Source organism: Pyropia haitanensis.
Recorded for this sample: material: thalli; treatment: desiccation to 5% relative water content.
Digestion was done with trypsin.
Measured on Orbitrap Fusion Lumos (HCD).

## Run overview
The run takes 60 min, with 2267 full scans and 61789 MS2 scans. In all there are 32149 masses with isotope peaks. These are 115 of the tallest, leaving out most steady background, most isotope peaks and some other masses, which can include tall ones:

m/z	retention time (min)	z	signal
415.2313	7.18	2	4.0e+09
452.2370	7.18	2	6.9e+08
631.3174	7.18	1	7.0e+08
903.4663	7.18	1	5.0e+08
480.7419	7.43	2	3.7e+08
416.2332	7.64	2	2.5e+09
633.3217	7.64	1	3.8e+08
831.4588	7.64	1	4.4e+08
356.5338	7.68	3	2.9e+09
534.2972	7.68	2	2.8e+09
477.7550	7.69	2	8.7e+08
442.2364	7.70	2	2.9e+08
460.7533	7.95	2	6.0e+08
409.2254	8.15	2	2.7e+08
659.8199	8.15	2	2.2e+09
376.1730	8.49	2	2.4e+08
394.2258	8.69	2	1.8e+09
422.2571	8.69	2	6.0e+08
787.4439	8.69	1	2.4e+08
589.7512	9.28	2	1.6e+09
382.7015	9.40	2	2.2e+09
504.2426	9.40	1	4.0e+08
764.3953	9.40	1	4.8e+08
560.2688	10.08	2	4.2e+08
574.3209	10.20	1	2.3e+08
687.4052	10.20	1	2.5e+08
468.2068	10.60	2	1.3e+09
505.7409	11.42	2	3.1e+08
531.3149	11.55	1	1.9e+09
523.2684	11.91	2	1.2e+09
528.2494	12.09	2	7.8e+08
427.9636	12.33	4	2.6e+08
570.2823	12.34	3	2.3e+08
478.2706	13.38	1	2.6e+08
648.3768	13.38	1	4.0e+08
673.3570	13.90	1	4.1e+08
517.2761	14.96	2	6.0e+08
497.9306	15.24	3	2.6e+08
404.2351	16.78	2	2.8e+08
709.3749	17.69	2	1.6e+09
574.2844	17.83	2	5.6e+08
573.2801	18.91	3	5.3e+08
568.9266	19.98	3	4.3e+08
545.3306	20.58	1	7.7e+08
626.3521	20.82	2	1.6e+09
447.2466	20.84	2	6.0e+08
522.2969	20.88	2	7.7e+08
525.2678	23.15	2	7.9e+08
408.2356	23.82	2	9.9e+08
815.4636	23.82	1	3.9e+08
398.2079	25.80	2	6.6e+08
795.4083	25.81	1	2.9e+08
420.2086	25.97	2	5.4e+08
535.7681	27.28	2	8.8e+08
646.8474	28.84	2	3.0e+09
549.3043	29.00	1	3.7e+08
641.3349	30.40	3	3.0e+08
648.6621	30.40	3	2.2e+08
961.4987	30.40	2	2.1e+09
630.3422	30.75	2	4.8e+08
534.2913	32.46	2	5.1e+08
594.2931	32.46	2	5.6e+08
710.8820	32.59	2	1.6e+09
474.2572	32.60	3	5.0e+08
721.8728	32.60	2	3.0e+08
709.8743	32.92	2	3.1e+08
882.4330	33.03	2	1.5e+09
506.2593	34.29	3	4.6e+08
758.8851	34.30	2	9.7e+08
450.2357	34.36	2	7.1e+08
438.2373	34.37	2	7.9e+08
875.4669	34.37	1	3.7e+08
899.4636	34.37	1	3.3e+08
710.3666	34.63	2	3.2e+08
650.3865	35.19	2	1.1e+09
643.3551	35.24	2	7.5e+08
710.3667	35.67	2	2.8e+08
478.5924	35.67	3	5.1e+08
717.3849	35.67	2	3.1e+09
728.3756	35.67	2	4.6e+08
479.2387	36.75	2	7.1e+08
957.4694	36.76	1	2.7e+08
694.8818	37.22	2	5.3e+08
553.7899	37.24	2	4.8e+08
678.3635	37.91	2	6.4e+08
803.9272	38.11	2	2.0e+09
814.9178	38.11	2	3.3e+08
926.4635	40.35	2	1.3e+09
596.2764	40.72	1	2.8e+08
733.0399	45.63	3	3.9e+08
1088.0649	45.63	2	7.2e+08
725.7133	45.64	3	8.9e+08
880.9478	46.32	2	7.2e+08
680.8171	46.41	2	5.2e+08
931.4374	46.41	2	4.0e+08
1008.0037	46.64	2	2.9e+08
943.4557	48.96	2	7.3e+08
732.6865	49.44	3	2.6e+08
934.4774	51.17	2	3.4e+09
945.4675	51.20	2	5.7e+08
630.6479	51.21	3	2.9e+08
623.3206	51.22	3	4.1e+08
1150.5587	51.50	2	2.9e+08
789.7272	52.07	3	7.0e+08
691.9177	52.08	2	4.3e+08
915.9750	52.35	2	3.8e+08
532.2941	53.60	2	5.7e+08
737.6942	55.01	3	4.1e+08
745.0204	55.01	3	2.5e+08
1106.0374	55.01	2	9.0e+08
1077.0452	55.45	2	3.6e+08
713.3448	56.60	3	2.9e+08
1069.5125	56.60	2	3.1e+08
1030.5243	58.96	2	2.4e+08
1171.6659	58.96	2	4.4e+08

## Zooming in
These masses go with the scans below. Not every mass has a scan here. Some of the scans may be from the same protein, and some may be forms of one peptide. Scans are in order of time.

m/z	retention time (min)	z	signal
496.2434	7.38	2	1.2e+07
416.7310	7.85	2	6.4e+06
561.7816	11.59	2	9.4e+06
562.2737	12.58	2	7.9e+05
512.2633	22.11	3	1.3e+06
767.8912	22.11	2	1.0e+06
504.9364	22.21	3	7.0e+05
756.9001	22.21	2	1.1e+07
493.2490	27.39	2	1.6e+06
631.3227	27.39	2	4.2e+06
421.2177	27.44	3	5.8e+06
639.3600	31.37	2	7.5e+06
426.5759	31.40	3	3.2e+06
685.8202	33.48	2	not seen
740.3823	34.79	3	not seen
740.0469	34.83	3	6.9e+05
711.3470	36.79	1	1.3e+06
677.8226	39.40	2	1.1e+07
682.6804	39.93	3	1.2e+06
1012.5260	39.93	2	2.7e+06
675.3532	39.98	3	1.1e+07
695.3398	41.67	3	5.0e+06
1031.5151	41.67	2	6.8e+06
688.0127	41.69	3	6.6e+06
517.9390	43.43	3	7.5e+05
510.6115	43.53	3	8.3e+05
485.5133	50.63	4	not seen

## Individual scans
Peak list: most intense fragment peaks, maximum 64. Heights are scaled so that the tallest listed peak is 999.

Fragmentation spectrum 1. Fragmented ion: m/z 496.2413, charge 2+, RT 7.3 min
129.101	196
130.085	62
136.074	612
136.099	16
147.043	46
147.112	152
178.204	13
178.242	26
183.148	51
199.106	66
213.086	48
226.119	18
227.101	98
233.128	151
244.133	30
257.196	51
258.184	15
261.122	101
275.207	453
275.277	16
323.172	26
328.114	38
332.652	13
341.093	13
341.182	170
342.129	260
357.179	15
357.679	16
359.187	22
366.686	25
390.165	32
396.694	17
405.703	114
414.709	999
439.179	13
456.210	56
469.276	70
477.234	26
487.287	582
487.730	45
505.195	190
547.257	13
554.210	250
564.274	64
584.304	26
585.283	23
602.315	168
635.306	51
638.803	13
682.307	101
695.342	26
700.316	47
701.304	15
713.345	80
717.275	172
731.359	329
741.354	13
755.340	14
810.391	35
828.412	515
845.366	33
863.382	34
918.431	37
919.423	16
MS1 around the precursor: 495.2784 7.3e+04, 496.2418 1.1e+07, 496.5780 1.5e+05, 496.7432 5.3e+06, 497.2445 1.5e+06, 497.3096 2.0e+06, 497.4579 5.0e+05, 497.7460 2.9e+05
Call: YPEDPDKK
Match confidence: 0.99
Explained peaks: 129.101 (y1-H2O); 130.085 (y1-NH3); 136.074 (Imm-Y); 147.112 (y1); 199.106 (internal-PE-CO); 213.086 (internal-DP); 227.101 (internal-PE); 233.128 (a2); 257.196 (y2-H2O); 258.184 (y2-NH3); 261.122 (b2); 275.207 (y2); 328.114 (internal-DPD); 341.182 (internal-PDK); 342.129 (internal-PED); 357.179 (y6-H2O++); 390.165 (b3); 405.703 (y7-H2O++); 414.709 (y7++); 439.179 (internal-PEDP); 456.210 (internal-DPDK); 469.276 (y4-H2O); 487.287 (y4); 487.730 (p-NH3++); 505.195 (b4); 554.210 (internal-PEDPD); 584.304 (y5-H2O); 585.283 (y5-NH3); 602.315 (y5); 682.307 (internal-PEDPDK); 713.345 (y6-H2O); 717.275 (b6); 731.359 (y6); 810.391 (y7-H2O); 828.412 (y7); 845.366 (b7)

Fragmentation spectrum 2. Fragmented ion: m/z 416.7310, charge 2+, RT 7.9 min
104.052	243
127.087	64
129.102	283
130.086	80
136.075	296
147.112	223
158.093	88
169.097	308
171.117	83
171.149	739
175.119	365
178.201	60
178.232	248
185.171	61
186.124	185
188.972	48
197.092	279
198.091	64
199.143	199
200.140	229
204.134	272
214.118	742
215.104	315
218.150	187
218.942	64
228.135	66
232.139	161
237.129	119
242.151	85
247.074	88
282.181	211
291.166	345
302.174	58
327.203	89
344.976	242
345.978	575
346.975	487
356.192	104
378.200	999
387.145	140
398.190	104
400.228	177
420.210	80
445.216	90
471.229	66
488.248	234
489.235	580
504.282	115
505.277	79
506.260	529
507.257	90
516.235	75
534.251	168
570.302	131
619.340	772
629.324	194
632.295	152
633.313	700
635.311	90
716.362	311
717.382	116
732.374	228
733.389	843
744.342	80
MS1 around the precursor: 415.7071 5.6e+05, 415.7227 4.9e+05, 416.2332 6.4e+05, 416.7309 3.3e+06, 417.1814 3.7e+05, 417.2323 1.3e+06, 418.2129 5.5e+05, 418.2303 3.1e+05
Call: VNIQSSGK
Match confidence: 0.99
Explained peaks: 129.102 (y1-H2O); 130.086 (y1-NH3); 147.112 (y1); 186.124 (a2); 197.092 (b2-NH3); 200.140 (internal-NI-CO); 204.134 (y2); 214.118 (b2); 228.135 (internal-NI); 242.151 (internal-IQ); 291.166 (y3); 327.203 (b3); 356.192 (internal-NIQ); 378.200 (y4); 488.248 (y5-H2O); 506.260 (y5); 619.340 (y6); 629.324 (b6); 716.362 (y7-NH3); 733.389 (y7)

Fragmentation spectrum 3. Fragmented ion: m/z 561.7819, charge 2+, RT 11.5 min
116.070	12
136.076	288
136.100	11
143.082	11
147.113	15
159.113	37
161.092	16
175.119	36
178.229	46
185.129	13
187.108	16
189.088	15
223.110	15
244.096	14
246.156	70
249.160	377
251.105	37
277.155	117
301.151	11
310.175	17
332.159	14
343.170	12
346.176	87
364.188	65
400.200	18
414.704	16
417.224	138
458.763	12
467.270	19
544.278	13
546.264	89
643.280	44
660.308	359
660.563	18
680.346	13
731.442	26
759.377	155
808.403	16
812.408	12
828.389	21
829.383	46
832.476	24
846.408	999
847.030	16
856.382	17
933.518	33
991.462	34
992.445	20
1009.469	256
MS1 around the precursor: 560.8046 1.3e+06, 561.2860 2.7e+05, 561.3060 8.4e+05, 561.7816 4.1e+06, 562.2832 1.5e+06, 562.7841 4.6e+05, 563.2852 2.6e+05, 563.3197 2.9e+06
Call: IYSVNEGNAR
Match confidence: 0.99
Explained peaks: 136.076 (Imm-Y); 159.113 (internal-SV-CO); 175.119 (y1); 187.108 (internal-SV); 223.110 (internal-YS-CO); 246.156 (y2); 249.160 (a2); 251.105 (internal-YS); 277.155 (b2); 301.151 (internal-SVN); 343.170 (y3-NH3); 346.176 (b3-H2O); 364.188 (b3); 400.200 (y4-NH3); 414.704 (y8-H2O++); 417.224 (y4); 546.264 (y5); 643.280 (y6-NH3); 660.308 (y6); 759.377 (y7); 828.389 (y8-H2O); 829.383 (y8-NH3); 846.408 (y8); 991.462 (y9-H2O); 992.445 (y9-NH3); 1009.469 (y9)

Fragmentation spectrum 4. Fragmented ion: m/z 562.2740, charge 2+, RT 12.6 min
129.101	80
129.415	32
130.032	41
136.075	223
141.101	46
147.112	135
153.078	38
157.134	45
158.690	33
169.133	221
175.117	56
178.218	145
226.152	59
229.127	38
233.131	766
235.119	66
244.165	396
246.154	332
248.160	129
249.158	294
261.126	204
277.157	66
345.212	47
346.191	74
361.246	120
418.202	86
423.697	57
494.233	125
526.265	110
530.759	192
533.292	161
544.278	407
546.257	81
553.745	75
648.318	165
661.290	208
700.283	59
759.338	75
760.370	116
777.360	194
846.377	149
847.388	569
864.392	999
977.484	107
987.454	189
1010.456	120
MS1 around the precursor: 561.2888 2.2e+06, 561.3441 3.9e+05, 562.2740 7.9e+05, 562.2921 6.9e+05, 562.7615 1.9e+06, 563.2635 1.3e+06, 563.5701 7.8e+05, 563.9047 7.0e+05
Against scan 3, this peptide measures about 0.98 Da heavier. Recurring here: scan 3's b2, y1 and y2. Shifted by that mass: that scan's y4 to 418.202, y6 to 661.290, y7 to 760.370, y8 to 847.388, y9 to 1010.456.
Call: IYSVNEGN[+0.9840]AR
Match confidence: 0.75
Next best: IYSVN[+0.9840]EGNAR, 0.20
Explained peaks, assuming the first: 136.075 (Imm-Y); 175.117 (y1); 229.127 (y2-NH3); 246.154 (y2); 249.158 (a2); 277.157 (b2); 418.202 (y4); 661.290 (y6); 760.370 (y7); 847.388 (y8); 1010.456 (y9)

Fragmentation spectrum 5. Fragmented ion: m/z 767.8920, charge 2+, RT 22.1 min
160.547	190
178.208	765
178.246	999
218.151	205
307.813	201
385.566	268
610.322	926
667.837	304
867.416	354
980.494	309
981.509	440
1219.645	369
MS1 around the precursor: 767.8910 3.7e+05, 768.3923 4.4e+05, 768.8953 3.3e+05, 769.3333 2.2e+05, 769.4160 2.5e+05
Call: ISDPAAITTPQEAAK and a sodium ion in place of a proton (+21.982 Da), position not fixed by the fragments
Match confidence: 0.40
Explained peaks: 218.151 (y2); 610.322 (y12++); 667.837 (y13++); 867.416 (y8); 980.494 (y9); 1219.645 (y12)

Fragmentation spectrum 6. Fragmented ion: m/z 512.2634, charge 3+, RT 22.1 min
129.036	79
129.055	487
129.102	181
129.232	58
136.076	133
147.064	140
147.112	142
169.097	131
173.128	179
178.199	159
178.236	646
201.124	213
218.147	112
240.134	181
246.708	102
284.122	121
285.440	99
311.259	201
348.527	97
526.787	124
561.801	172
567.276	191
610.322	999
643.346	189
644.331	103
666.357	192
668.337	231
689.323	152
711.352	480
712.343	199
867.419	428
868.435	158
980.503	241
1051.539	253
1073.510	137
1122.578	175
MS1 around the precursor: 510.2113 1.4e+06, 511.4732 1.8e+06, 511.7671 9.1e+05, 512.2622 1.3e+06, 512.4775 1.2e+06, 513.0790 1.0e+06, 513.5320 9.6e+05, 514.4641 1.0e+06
Call: ISDPAAITTPQEAAK with a sodium ion in place of a proton (+21.982 Da) (unlocalised)
Match confidence: 0.90
Explained peaks: 129.102 (y1-H2O); 147.112 (y1); 169.097 (internal-PA); 173.128 (a2); 201.124 (b2); 218.147 (y2); 240.134 (internal-PAA); 284.122 (internal-DPA); 561.801 (y11++); 610.322 (y12++); 711.352 (y14++); 867.419 (y8); 980.503 (y9); 1051.539 (y10); 1122.578 (y11)

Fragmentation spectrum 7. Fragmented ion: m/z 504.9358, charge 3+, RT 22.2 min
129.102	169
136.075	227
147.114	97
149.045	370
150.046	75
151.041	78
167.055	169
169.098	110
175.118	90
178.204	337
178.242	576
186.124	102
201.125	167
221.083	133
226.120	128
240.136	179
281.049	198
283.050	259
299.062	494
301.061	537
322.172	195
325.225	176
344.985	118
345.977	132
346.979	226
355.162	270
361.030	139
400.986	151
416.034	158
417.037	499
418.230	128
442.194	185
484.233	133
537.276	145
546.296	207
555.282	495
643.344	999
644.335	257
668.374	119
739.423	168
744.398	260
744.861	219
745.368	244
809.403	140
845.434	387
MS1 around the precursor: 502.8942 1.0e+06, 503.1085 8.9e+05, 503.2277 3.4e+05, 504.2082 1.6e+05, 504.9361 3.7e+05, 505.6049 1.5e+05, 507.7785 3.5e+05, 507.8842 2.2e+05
Compared with scan 6, the neutral mass is about 21.98 Da lighter. Shared peaks include that scan's b2 and y1. Moved by the same mass: scan 6's y8 to 845.434.
Call: ISDPAAITTPQEAAK
Match confidence: 0.99
Explained peaks: 129.102 (y1-H2O); 147.114 (y1); 201.125 (b2); 240.136 (internal-PAA); 322.172 (y6++); 355.162 (internal-PQE); 418.230 (y4); 484.233 (b5); 537.276 (b6-H2O); 546.296 (y5); 555.282 (b6); 643.344 (y6); 668.374 (b7); 744.398 (y7); 845.434 (y8)

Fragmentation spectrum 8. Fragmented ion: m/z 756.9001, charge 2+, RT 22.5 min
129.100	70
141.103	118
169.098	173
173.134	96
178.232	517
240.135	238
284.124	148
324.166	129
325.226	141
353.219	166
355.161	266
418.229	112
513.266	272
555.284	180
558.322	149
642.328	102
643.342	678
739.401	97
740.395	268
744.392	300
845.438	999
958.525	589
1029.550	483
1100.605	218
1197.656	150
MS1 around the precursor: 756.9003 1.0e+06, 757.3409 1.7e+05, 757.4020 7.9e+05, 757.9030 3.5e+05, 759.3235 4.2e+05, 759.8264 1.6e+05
Same neutral mass as scan 7, in a different charge state and at about the same time. The peaks in common include scan 7's b6, y4, y6, y7 and y8.
Call: ISDPAAITTPQEAAK
Match confidence: 0.99
Explained peaks: 141.103 (internal-PA-CO); 169.098 (internal-PA); 240.135 (internal-PAA); 284.124 (internal-DPA); 353.219 (internal-PAAI); 355.161 (internal-PQE); 418.229 (y4); 555.284 (b6); 643.342 (y6); 744.392 (y7); 845.438 (y8); 958.525 (y9); 1029.550 (y10); 1100.605 (y11); 1197.656 (y12)

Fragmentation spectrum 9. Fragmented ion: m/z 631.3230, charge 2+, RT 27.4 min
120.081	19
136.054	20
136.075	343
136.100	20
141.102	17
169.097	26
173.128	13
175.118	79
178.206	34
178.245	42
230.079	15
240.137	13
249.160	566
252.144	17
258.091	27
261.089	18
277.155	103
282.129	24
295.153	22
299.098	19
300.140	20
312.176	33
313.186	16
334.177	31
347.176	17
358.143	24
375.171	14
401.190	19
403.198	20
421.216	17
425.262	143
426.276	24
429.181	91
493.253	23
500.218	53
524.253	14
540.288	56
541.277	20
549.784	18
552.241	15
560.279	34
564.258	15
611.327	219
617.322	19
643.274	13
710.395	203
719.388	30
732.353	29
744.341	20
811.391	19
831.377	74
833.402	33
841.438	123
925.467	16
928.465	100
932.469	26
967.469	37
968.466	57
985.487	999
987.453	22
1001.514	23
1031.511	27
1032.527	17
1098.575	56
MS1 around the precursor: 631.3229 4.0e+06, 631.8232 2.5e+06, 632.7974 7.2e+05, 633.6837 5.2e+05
Call: YIGSMVADIHR
Match confidence: 0.99
Explained peaks: 136.075 (Imm-Y); 175.118 (y1); 249.160 (a2); 277.155 (b2); 295.153 (y2-NH3); 312.176 (y2); 334.177 (b3); 375.171 (internal-GSMV); 403.198 (b4-H2O); 421.216 (b4); 425.262 (y3); 493.253 (y9++); 524.253 (a5); 540.288 (y4); 541.277 (y10-NH3++); 549.784 (y10++); 552.241 (b5); 611.327 (y5); 710.395 (y6); 841.438 (y7); 928.465 (y8); 932.469 (b9-H2O); 967.469 (y9-H2O); 968.466 (y9-NH3); 985.487 (y9); 1098.575 (y10)

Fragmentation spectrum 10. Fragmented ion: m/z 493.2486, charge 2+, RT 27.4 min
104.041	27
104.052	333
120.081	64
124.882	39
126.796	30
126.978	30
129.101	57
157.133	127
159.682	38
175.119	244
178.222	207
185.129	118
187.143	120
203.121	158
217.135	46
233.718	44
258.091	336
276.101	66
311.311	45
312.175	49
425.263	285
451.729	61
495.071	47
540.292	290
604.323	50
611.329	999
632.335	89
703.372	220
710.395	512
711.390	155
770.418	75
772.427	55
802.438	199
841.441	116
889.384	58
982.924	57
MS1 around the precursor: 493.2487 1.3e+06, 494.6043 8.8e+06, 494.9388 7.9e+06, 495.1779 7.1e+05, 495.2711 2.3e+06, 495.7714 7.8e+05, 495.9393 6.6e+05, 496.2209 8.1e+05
Relative to scan 9, the neutral mass is about 276.15 Da lighter. The two peak together, so the shorter may have broken off the longer in the ion source. The peaks in common include that scan's y1, y2, y3, y4, y5, y6 and y7. Shifted by that mass: scan 9's b5 to 276.101 (b3 here).
Call: GSMVADIHR
Match confidence: 0.99
Explained peaks: 104.052 (Imm-M); 175.119 (y1); 258.091 (b3-H2O); 276.101 (b3); 312.175 (y2); 425.263 (y3); 540.292 (y4); 611.329 (y5); 710.395 (y6); 841.441 (y7)

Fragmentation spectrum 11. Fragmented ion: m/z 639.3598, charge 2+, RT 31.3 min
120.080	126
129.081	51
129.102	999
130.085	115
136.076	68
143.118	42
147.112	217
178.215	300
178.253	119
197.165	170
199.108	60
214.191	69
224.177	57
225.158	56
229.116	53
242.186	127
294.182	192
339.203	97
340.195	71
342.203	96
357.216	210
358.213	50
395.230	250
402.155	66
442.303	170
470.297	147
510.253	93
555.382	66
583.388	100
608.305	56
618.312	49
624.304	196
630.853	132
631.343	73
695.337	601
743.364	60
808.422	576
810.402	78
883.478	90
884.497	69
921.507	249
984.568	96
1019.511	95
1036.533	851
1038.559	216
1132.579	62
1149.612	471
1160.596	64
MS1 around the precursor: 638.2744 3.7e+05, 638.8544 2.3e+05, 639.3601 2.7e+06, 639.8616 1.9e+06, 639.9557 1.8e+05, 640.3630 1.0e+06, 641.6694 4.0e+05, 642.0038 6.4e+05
Call: KLDIIANDTFK
Match confidence: 0.99
Explained peaks: 120.080 (Imm-F); 129.102 (y1-H2O); 130.085 (y1-NH3); 147.112 (y1); 214.191 (a2); 224.177 (b2-H2O); 225.158 (b2-NH3); 242.186 (b2); 294.182 (y2); 339.203 (b3-H2O); 342.203 (internal-LDI); 357.216 (b3); 395.230 (y3); 442.303 (a4); 470.297 (b4); 510.253 (y4); 583.388 (b5); 624.304 (y5); 630.853 (p-NH3++); 695.337 (y6); 808.422 (y7); 883.478 (b8); 921.507 (y8); 1019.511 (y9-NH3); 1036.533 (y9); 1132.579 (y10-NH3); 1149.612 (y10)

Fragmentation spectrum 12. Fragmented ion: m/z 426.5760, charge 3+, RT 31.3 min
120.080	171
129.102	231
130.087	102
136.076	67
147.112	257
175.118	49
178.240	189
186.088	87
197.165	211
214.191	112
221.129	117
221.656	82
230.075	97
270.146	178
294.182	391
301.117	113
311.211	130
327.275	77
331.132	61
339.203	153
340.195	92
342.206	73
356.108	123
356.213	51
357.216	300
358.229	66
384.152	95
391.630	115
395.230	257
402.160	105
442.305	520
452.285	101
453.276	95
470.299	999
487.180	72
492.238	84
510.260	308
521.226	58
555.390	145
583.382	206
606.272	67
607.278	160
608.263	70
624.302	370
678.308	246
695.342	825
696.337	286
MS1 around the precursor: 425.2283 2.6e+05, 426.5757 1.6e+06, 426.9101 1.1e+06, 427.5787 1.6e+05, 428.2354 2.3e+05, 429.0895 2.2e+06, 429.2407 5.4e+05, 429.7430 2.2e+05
Same neutral mass as scan 11, at another charge and at about the same time. Shared peaks include scan 11's b4, b5, y1, y2, y3, y4, y5 and y6.
Call: KLDIIANDTFK
Match confidence: 0.99
Explained peaks: 120.080 (Imm-F); 129.102 (y1-H2O); 130.087 (y1-NH3); 147.112 (y1); 186.088 (internal-AN); 214.191 (a2); 294.182 (y2); 301.117 (internal-AND); 339.203 (b3-H2O); 342.206 (internal-LDI); 357.216 (b3); 395.230 (y3); 442.305 (a4); 452.285 (b4-H2O); 453.276 (b4-NH3); 470.299 (b4); 492.238 (y4-H2O); 510.260 (y4); 555.390 (a5); 583.382 (b5); 607.278 (y5-NH3); 624.302 (y5); 678.308 (y6-NH3); 695.342 (y6)

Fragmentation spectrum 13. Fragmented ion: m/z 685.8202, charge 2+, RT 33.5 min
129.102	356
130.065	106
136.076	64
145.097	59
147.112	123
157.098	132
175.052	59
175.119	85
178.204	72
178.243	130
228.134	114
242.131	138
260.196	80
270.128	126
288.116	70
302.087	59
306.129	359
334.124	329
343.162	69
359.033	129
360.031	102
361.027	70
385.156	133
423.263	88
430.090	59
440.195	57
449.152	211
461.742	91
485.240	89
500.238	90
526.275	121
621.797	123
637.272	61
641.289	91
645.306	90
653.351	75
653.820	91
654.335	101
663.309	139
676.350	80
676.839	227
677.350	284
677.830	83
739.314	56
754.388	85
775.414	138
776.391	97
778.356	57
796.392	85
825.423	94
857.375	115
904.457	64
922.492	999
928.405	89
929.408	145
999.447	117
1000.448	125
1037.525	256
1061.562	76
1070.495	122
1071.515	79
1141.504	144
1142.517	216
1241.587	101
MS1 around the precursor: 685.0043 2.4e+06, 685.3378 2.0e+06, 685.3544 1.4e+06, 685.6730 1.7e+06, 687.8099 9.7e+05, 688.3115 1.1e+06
Call: M[+15.9949]WDPATTEYIK
Match confidence: 0.98
Explained peaks: 129.102 (y1-H2O); 136.076 (Imm-Y); 147.112 (y1); 260.196 (y2); 306.129 (a2); 334.124 (b2); 423.263 (y3); 449.152 (b3); 461.742 (y8++); 500.238 (internal-PATTE); 653.351 (y5); 653.820 (p-CH4SO++); 754.388 (y6); 825.423 (y7); 922.492 (y8); 1037.525 (y9)

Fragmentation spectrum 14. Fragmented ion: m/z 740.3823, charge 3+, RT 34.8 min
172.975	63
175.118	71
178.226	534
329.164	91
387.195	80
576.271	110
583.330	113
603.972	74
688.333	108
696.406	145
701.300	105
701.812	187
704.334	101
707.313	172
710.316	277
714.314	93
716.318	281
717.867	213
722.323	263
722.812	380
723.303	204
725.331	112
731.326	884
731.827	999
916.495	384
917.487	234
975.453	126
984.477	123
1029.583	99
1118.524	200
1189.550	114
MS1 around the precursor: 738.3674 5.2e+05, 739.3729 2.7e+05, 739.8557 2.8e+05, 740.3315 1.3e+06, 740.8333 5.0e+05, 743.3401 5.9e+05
Call: RAGIANLYGLAGSGNVQGEDQK picked at isotope +1
Match confidence: 0.90
Explained peaks: 576.271 (y5); 583.330 (b6); 696.406 (b7); 704.334 (y6); 916.495 (b9); 1029.583 (b10); 1118.524 (y11); 1189.550 (y12)

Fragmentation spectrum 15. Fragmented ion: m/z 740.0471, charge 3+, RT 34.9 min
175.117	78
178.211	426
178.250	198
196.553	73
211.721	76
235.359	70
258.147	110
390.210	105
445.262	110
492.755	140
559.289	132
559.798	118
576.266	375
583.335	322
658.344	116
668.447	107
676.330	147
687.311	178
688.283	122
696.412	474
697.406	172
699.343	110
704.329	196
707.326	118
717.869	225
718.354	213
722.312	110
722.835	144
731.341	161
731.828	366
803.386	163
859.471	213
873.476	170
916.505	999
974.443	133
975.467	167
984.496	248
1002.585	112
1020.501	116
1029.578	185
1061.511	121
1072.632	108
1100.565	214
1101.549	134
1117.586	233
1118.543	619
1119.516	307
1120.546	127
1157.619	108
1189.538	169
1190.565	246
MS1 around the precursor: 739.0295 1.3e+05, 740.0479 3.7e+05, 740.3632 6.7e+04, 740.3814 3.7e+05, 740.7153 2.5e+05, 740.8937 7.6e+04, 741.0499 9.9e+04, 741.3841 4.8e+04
Call: RAGIANLYGLAGSGNVQGEDQK
Match confidence: 0.90
Explained peaks: 258.147 (y2-NH3); 576.266 (y5); 583.335 (b6); 696.412 (b7); 704.329 (y6); 803.386 (y7); 859.471 (b8); 916.505 (b9); 974.443 (y9); 1029.578 (b10); 1189.538 (y12)

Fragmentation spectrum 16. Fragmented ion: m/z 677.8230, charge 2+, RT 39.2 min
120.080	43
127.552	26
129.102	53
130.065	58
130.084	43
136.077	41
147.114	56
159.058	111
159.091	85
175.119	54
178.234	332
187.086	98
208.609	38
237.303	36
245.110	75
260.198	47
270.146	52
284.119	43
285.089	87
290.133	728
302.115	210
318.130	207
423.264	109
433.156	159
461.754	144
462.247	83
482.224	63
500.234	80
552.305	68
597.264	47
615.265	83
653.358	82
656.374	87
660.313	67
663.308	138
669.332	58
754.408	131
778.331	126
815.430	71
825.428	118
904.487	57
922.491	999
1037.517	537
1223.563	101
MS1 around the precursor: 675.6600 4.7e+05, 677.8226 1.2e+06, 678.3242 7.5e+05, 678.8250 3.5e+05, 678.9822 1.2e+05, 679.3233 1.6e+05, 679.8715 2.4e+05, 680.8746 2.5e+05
Against scan 13, this peptide measures about 15.99 Da lighter. Recurring here: that scan's y1, y2, y3, y5, y7, y8, y8++ and y9. Moved by the same mass: scan 13's b2 to 318.130, b3 to 433.156.
Call: MWDPATTEYIK
Match confidence: 0.99
Explained peaks: 129.102 (y1-H2O); 130.084 (y1-NH3); 136.077 (Imm-Y); 147.114 (y1); 159.091 (Imm-W); 260.198 (y2); 270.146 (internal-PAT); 290.133 (a2); 302.115 (internal-WD); 318.130 (b2); 423.264 (y3); 433.156 (b3); 461.754 (y8++); 500.234 (internal-PATTE); 552.305 (y4); 653.358 (y5); 754.408 (y6); 825.428 (y7); 904.487 (y8-H2O); 922.491 (y8); 1037.517 (y9)

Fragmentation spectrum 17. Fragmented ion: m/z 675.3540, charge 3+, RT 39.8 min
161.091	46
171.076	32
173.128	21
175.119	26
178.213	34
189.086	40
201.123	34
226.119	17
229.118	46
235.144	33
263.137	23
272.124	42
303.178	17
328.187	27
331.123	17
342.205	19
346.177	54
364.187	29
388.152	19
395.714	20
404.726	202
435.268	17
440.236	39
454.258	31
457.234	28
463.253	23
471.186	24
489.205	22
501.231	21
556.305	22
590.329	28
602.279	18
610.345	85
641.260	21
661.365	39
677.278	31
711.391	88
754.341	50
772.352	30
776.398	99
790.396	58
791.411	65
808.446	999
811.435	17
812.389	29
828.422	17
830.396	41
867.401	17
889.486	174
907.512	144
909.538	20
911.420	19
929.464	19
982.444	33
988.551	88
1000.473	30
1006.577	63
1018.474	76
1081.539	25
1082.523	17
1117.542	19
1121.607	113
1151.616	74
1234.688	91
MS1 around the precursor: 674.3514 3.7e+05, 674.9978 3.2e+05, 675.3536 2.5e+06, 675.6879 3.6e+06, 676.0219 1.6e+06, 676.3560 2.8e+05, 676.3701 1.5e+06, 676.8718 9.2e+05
Call: STTGSQDILDVVPTGIHQR
Match confidence: 0.99
Explained peaks: 161.091 (a2); 171.076 (b2-H2O); 175.119 (y1); 189.086 (b2); 201.123 (internal-DI-CO); 229.118 (internal-DI); 272.124 (b3-H2O); 303.178 (y2); 328.187 (internal-LDV); 331.123 (internal-SQD); 342.205 (internal-DIL); 395.714 (y7-H2O++); 404.726 (y7++); 440.236 (y3); 454.258 (y8++); 610.345 (y5); 677.278 (b7); 711.391 (y6); 772.352 (b8-H2O); 791.411 (y7-NH3); 808.446 (y7); 889.486 (y8-H2O); 907.512 (y8); 988.551 (y9-H2O); 1000.473 (b10-H2O); 1006.577 (y9); 1018.474 (b10); 1117.542 (b11); 1121.607 (y10); 1234.688 (y11)

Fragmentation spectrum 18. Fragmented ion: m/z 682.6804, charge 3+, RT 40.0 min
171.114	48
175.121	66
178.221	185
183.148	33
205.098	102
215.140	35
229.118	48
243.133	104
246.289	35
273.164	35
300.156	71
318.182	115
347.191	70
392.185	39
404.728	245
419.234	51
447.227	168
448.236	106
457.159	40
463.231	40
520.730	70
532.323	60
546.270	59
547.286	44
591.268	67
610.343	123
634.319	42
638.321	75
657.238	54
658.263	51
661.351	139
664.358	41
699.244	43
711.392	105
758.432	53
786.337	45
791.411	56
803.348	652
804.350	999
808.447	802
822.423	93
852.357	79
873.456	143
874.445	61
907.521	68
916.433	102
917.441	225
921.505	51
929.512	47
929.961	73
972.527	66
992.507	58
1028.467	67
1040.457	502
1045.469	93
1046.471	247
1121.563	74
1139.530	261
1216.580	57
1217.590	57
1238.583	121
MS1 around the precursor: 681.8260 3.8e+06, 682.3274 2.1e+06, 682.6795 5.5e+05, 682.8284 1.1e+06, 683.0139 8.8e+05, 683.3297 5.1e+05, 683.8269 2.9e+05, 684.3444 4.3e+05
Call: STTGSQDILDVVPTGIHQR and a sodium ion in place of a proton (+21.982 Da), position not fixed by the fragments
Match confidence: 0.40
Explained peaks: 175.121 (y1); 347.191 (y6-H2O++); 404.728 (y7++); 610.343 (y5); 699.244 (b7); 711.392 (y6); 791.411 (y7-NH3); 808.447 (y7); 907.521 (y8); 1040.457 (b10); 1139.530 (b11); 1238.583 (b12)

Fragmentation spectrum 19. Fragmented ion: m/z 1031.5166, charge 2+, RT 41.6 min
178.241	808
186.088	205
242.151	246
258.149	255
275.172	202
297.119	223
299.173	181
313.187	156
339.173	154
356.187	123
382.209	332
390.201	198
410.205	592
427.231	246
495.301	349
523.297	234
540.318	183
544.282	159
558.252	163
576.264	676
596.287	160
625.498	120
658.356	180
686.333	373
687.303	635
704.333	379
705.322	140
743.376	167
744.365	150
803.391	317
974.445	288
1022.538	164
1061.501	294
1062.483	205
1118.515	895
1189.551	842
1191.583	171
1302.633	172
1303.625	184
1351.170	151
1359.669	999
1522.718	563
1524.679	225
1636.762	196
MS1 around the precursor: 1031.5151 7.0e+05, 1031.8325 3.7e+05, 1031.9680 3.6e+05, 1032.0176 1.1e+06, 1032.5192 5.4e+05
Relative to scan 15, this peptide measures about 156.10 Da lighter. Recurring here: scan 15's y5, y6, y7, y9 and y12. Shifted by that mass: that scan's b6 to 427.231 (b5 here), b7 to 540.318 (b6 here).
Call: AGIANLYGLAGSGNVQGEDQK
Match confidence: 0.99
Explained peaks: 186.088 (internal-AN); 242.151 (b3); 258.149 (y2-NH3); 275.172 (y2); 299.173 (internal-IAN); 313.187 (b4); 390.201 (y3); 410.205 (b5-NH3); 427.231 (b5); 523.297 (b6-NH3); 540.318 (b6); 558.252 (y5-H2O); 576.264 (y5); 687.303 (y6-NH3); 704.333 (y6); 743.376 (b8-NH3); 803.391 (y7); 974.445 (y9); 1061.501 (y10); 1118.515 (y11); 1189.551 (y12); 1302.633 (y13); 1303.625 (y13 M+1); 1359.669 (y14); 1522.718 (y15)

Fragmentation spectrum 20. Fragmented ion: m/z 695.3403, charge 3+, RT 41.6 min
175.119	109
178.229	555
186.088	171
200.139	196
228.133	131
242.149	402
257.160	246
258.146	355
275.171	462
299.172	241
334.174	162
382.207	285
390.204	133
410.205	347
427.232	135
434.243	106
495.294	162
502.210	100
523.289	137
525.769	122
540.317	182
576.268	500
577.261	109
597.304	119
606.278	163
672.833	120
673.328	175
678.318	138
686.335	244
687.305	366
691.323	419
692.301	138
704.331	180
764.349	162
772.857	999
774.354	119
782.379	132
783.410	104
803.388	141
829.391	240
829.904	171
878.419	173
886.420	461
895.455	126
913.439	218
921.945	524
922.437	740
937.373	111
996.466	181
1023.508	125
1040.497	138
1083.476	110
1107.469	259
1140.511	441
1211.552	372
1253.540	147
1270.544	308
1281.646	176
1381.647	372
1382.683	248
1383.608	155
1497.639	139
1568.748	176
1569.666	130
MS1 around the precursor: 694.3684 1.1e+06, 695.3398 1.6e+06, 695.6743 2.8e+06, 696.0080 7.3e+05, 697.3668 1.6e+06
Call: unassigned

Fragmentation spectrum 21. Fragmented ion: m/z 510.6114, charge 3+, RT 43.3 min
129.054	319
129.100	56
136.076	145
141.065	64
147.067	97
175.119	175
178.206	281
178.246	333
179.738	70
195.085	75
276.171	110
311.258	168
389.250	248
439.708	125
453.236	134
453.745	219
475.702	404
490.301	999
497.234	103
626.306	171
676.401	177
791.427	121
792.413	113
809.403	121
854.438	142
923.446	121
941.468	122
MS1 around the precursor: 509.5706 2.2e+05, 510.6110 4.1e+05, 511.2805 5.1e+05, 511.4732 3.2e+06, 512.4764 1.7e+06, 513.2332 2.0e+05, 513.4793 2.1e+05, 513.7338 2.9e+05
Call: APTGLEGLDSVTLTR
Match confidence: 0.99
Explained peaks: 175.119 (y1); 276.171 (y2); 389.250 (y3); 490.301 (y4); 626.306 (b7); 676.401 (y6); 791.427 (y7); 854.438 (b9); 923.446 (b10-H2O); 941.468 (b10)

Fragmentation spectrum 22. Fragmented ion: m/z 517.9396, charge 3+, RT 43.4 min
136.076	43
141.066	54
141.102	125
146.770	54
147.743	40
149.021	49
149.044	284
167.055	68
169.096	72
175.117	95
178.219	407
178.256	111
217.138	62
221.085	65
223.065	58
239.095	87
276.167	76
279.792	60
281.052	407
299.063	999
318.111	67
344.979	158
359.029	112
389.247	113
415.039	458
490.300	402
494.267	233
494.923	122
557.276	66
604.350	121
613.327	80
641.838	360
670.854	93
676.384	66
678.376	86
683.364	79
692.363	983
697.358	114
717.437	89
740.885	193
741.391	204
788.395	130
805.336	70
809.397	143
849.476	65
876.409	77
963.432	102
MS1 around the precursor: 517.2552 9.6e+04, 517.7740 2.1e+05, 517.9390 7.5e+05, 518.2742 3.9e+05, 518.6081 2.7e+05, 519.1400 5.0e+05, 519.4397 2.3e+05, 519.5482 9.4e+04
Compared with scan 21, this peptide measures about 21.98 Da heavier. Recurring here: scan 21's y1, y2, y3 and y4. Moved by the same mass: that scan's b9 to 876.409, b10 to 963.432.
Call: APTGLEGLDSVTLTR plus a sodium ion in place of a proton (+21.982 Da), site not determined
Match confidence: 0.90
Explained peaks: 141.102 (a2); 169.096 (b2); 175.117 (y1); 276.167 (y2); 389.247 (y3); 490.300 (y4); 613.327 (y11++); 641.838 (y12++); 683.364 (y13-H2O++); 692.363 (y13++); 740.885 (y14++); 741.391 (y14++ M+1); 876.409 (b9); 963.432 (b10)

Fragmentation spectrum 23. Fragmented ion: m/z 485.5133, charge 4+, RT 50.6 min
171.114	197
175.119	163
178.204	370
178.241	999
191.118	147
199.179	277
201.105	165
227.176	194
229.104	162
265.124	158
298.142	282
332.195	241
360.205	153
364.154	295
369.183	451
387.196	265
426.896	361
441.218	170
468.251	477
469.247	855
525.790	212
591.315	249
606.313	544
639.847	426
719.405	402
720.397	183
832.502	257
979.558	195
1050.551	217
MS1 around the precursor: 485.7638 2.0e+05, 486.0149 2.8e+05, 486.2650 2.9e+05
Call: LLYEAAPMAFLIHHAGGK
Match confidence: 0.99
Explained peaks: 199.179 (a2); 201.105 (internal-PM-CO); 227.176 (b2); 229.104 (internal-PM); 332.195 (y4); 360.205 (y7++); 364.154 (internal-YEA); 426.896 (y12+++); 469.247 (y5); 525.790 (y10++); 591.315 (y11++); 606.313 (y6); 639.847 (y12++); 719.405 (y7); 979.558 (y9)

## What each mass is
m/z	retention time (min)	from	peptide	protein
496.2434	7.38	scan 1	YPEDPDKK	fructose-bisphosphatase (A0A0A1ED22)
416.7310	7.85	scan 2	VNIQSSGK	fructose-bisphosphatase (A0A0A1ED22)
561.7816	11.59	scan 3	IYSVNEGNAR	fructose-bisphosphatase (A0A0A1ED22)
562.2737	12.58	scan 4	IYSVNEGN[+0.9840]AR (site uncertain)	fructose-bisphosphatase (A0A0A1ED22)
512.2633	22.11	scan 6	ISDPAAITTPQEAAK with a sodium ion in place of a proton (+21.982 Da) (unlocalised)	fructose-bisphosphatase (A0A0A1ED22)
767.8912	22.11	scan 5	ISDPAAITTPQEAAK with a sodium ion in place of a proton (+21.982 Da); the site is not settled (only a guess)	fructose-bisphosphatase (A0A0A1ED22), if the peptide is right
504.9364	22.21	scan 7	ISDPAAITTPQEAAK	fructose-bisphosphatase (A0A0A1ED22)
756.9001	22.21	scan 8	ISDPAAITTPQEAAK	fructose-bisphosphatase (A0A0A1ED22)
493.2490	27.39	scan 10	GSMVADIHR	fructose-bisphosphatase (A0A0A1ED22)
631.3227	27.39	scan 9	YIGSMVADIHR	fructose-bisphosphatase (A0A0A1ED22)
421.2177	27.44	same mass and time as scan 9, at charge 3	YIGSMVADIHR	fructose-bisphosphatase (A0A0A1ED22)
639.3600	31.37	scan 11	KLDIIANDTFK	fructose-bisphosphatase (A0A0A1ED22)
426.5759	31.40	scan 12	KLDIIANDTFK	fructose-bisphosphatase (A0A0A1ED22)
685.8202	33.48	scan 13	M[+15.9949]WDPATTEYIK	fructose-bisphosphatase (A0A0A1ED22)
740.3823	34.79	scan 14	RAGIANLYGLAGSGNVQGEDQK picked at isotope +1	fructose-bisphosphatase (A0A0A1ED22)
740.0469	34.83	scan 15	RAGIANLYGLAGSGNVQGEDQK	fructose-bisphosphatase (A0A0A1ED22)
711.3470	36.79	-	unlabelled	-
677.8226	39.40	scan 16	MWDPATTEYIK	fructose-bisphosphatase (A0A0A1ED22)
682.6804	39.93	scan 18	STTGSQDILDVVPTGIHQR plus a sodium ion in place of a proton (+21.982 Da), site not determined (only a guess)	fructose-bisphosphatase (A0A0A1ED22), if the peptide is right
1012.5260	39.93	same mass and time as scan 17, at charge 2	STTGSQDILDVVPTGIHQR	fructose-bisphosphatase (A0A0A1ED22)
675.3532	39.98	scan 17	STTGSQDILDVVPTGIHQR	fructose-bisphosphatase (A0A0A1ED22)
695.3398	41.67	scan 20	unlabelled	-
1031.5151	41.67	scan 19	AGIANLYGLAGSGNVQGEDQK	fructose-bisphosphatase (A0A0A1ED22)
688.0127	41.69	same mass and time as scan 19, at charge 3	AGIANLYGLAGSGNVQGEDQK	fructose-bisphosphatase (A0A0A1ED22)
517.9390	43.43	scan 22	APTGLEGLDSVTLTR + a sodium ion in place of a proton (+21.982 Da) (site open)	fructose-bisphosphatase (A0A0A1ED22)
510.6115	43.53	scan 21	APTGLEGLDSVTLTR	fructose-bisphosphatase (A0A0A1ED22)
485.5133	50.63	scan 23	LLYEAAPMAFLIHHAGGK	fructose-bisphosphatase (A0A0A1ED22)

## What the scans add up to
- Scans 1, 2, 3, 4, 6, 7, 8, 9, 10, 11, 12, 13, 14, 15, 16, 17, 19, 21, 22 and 23: 13 peptides of fructose-bisphosphatase (A0A0A1ED22, Pyropia haitanensis). These scans cover residues 21-35, 71-111, 163-177, 235-255, 259-266, 272-282 and 305-341 of its 366 residues. Scans 5 and 18 may belong here too.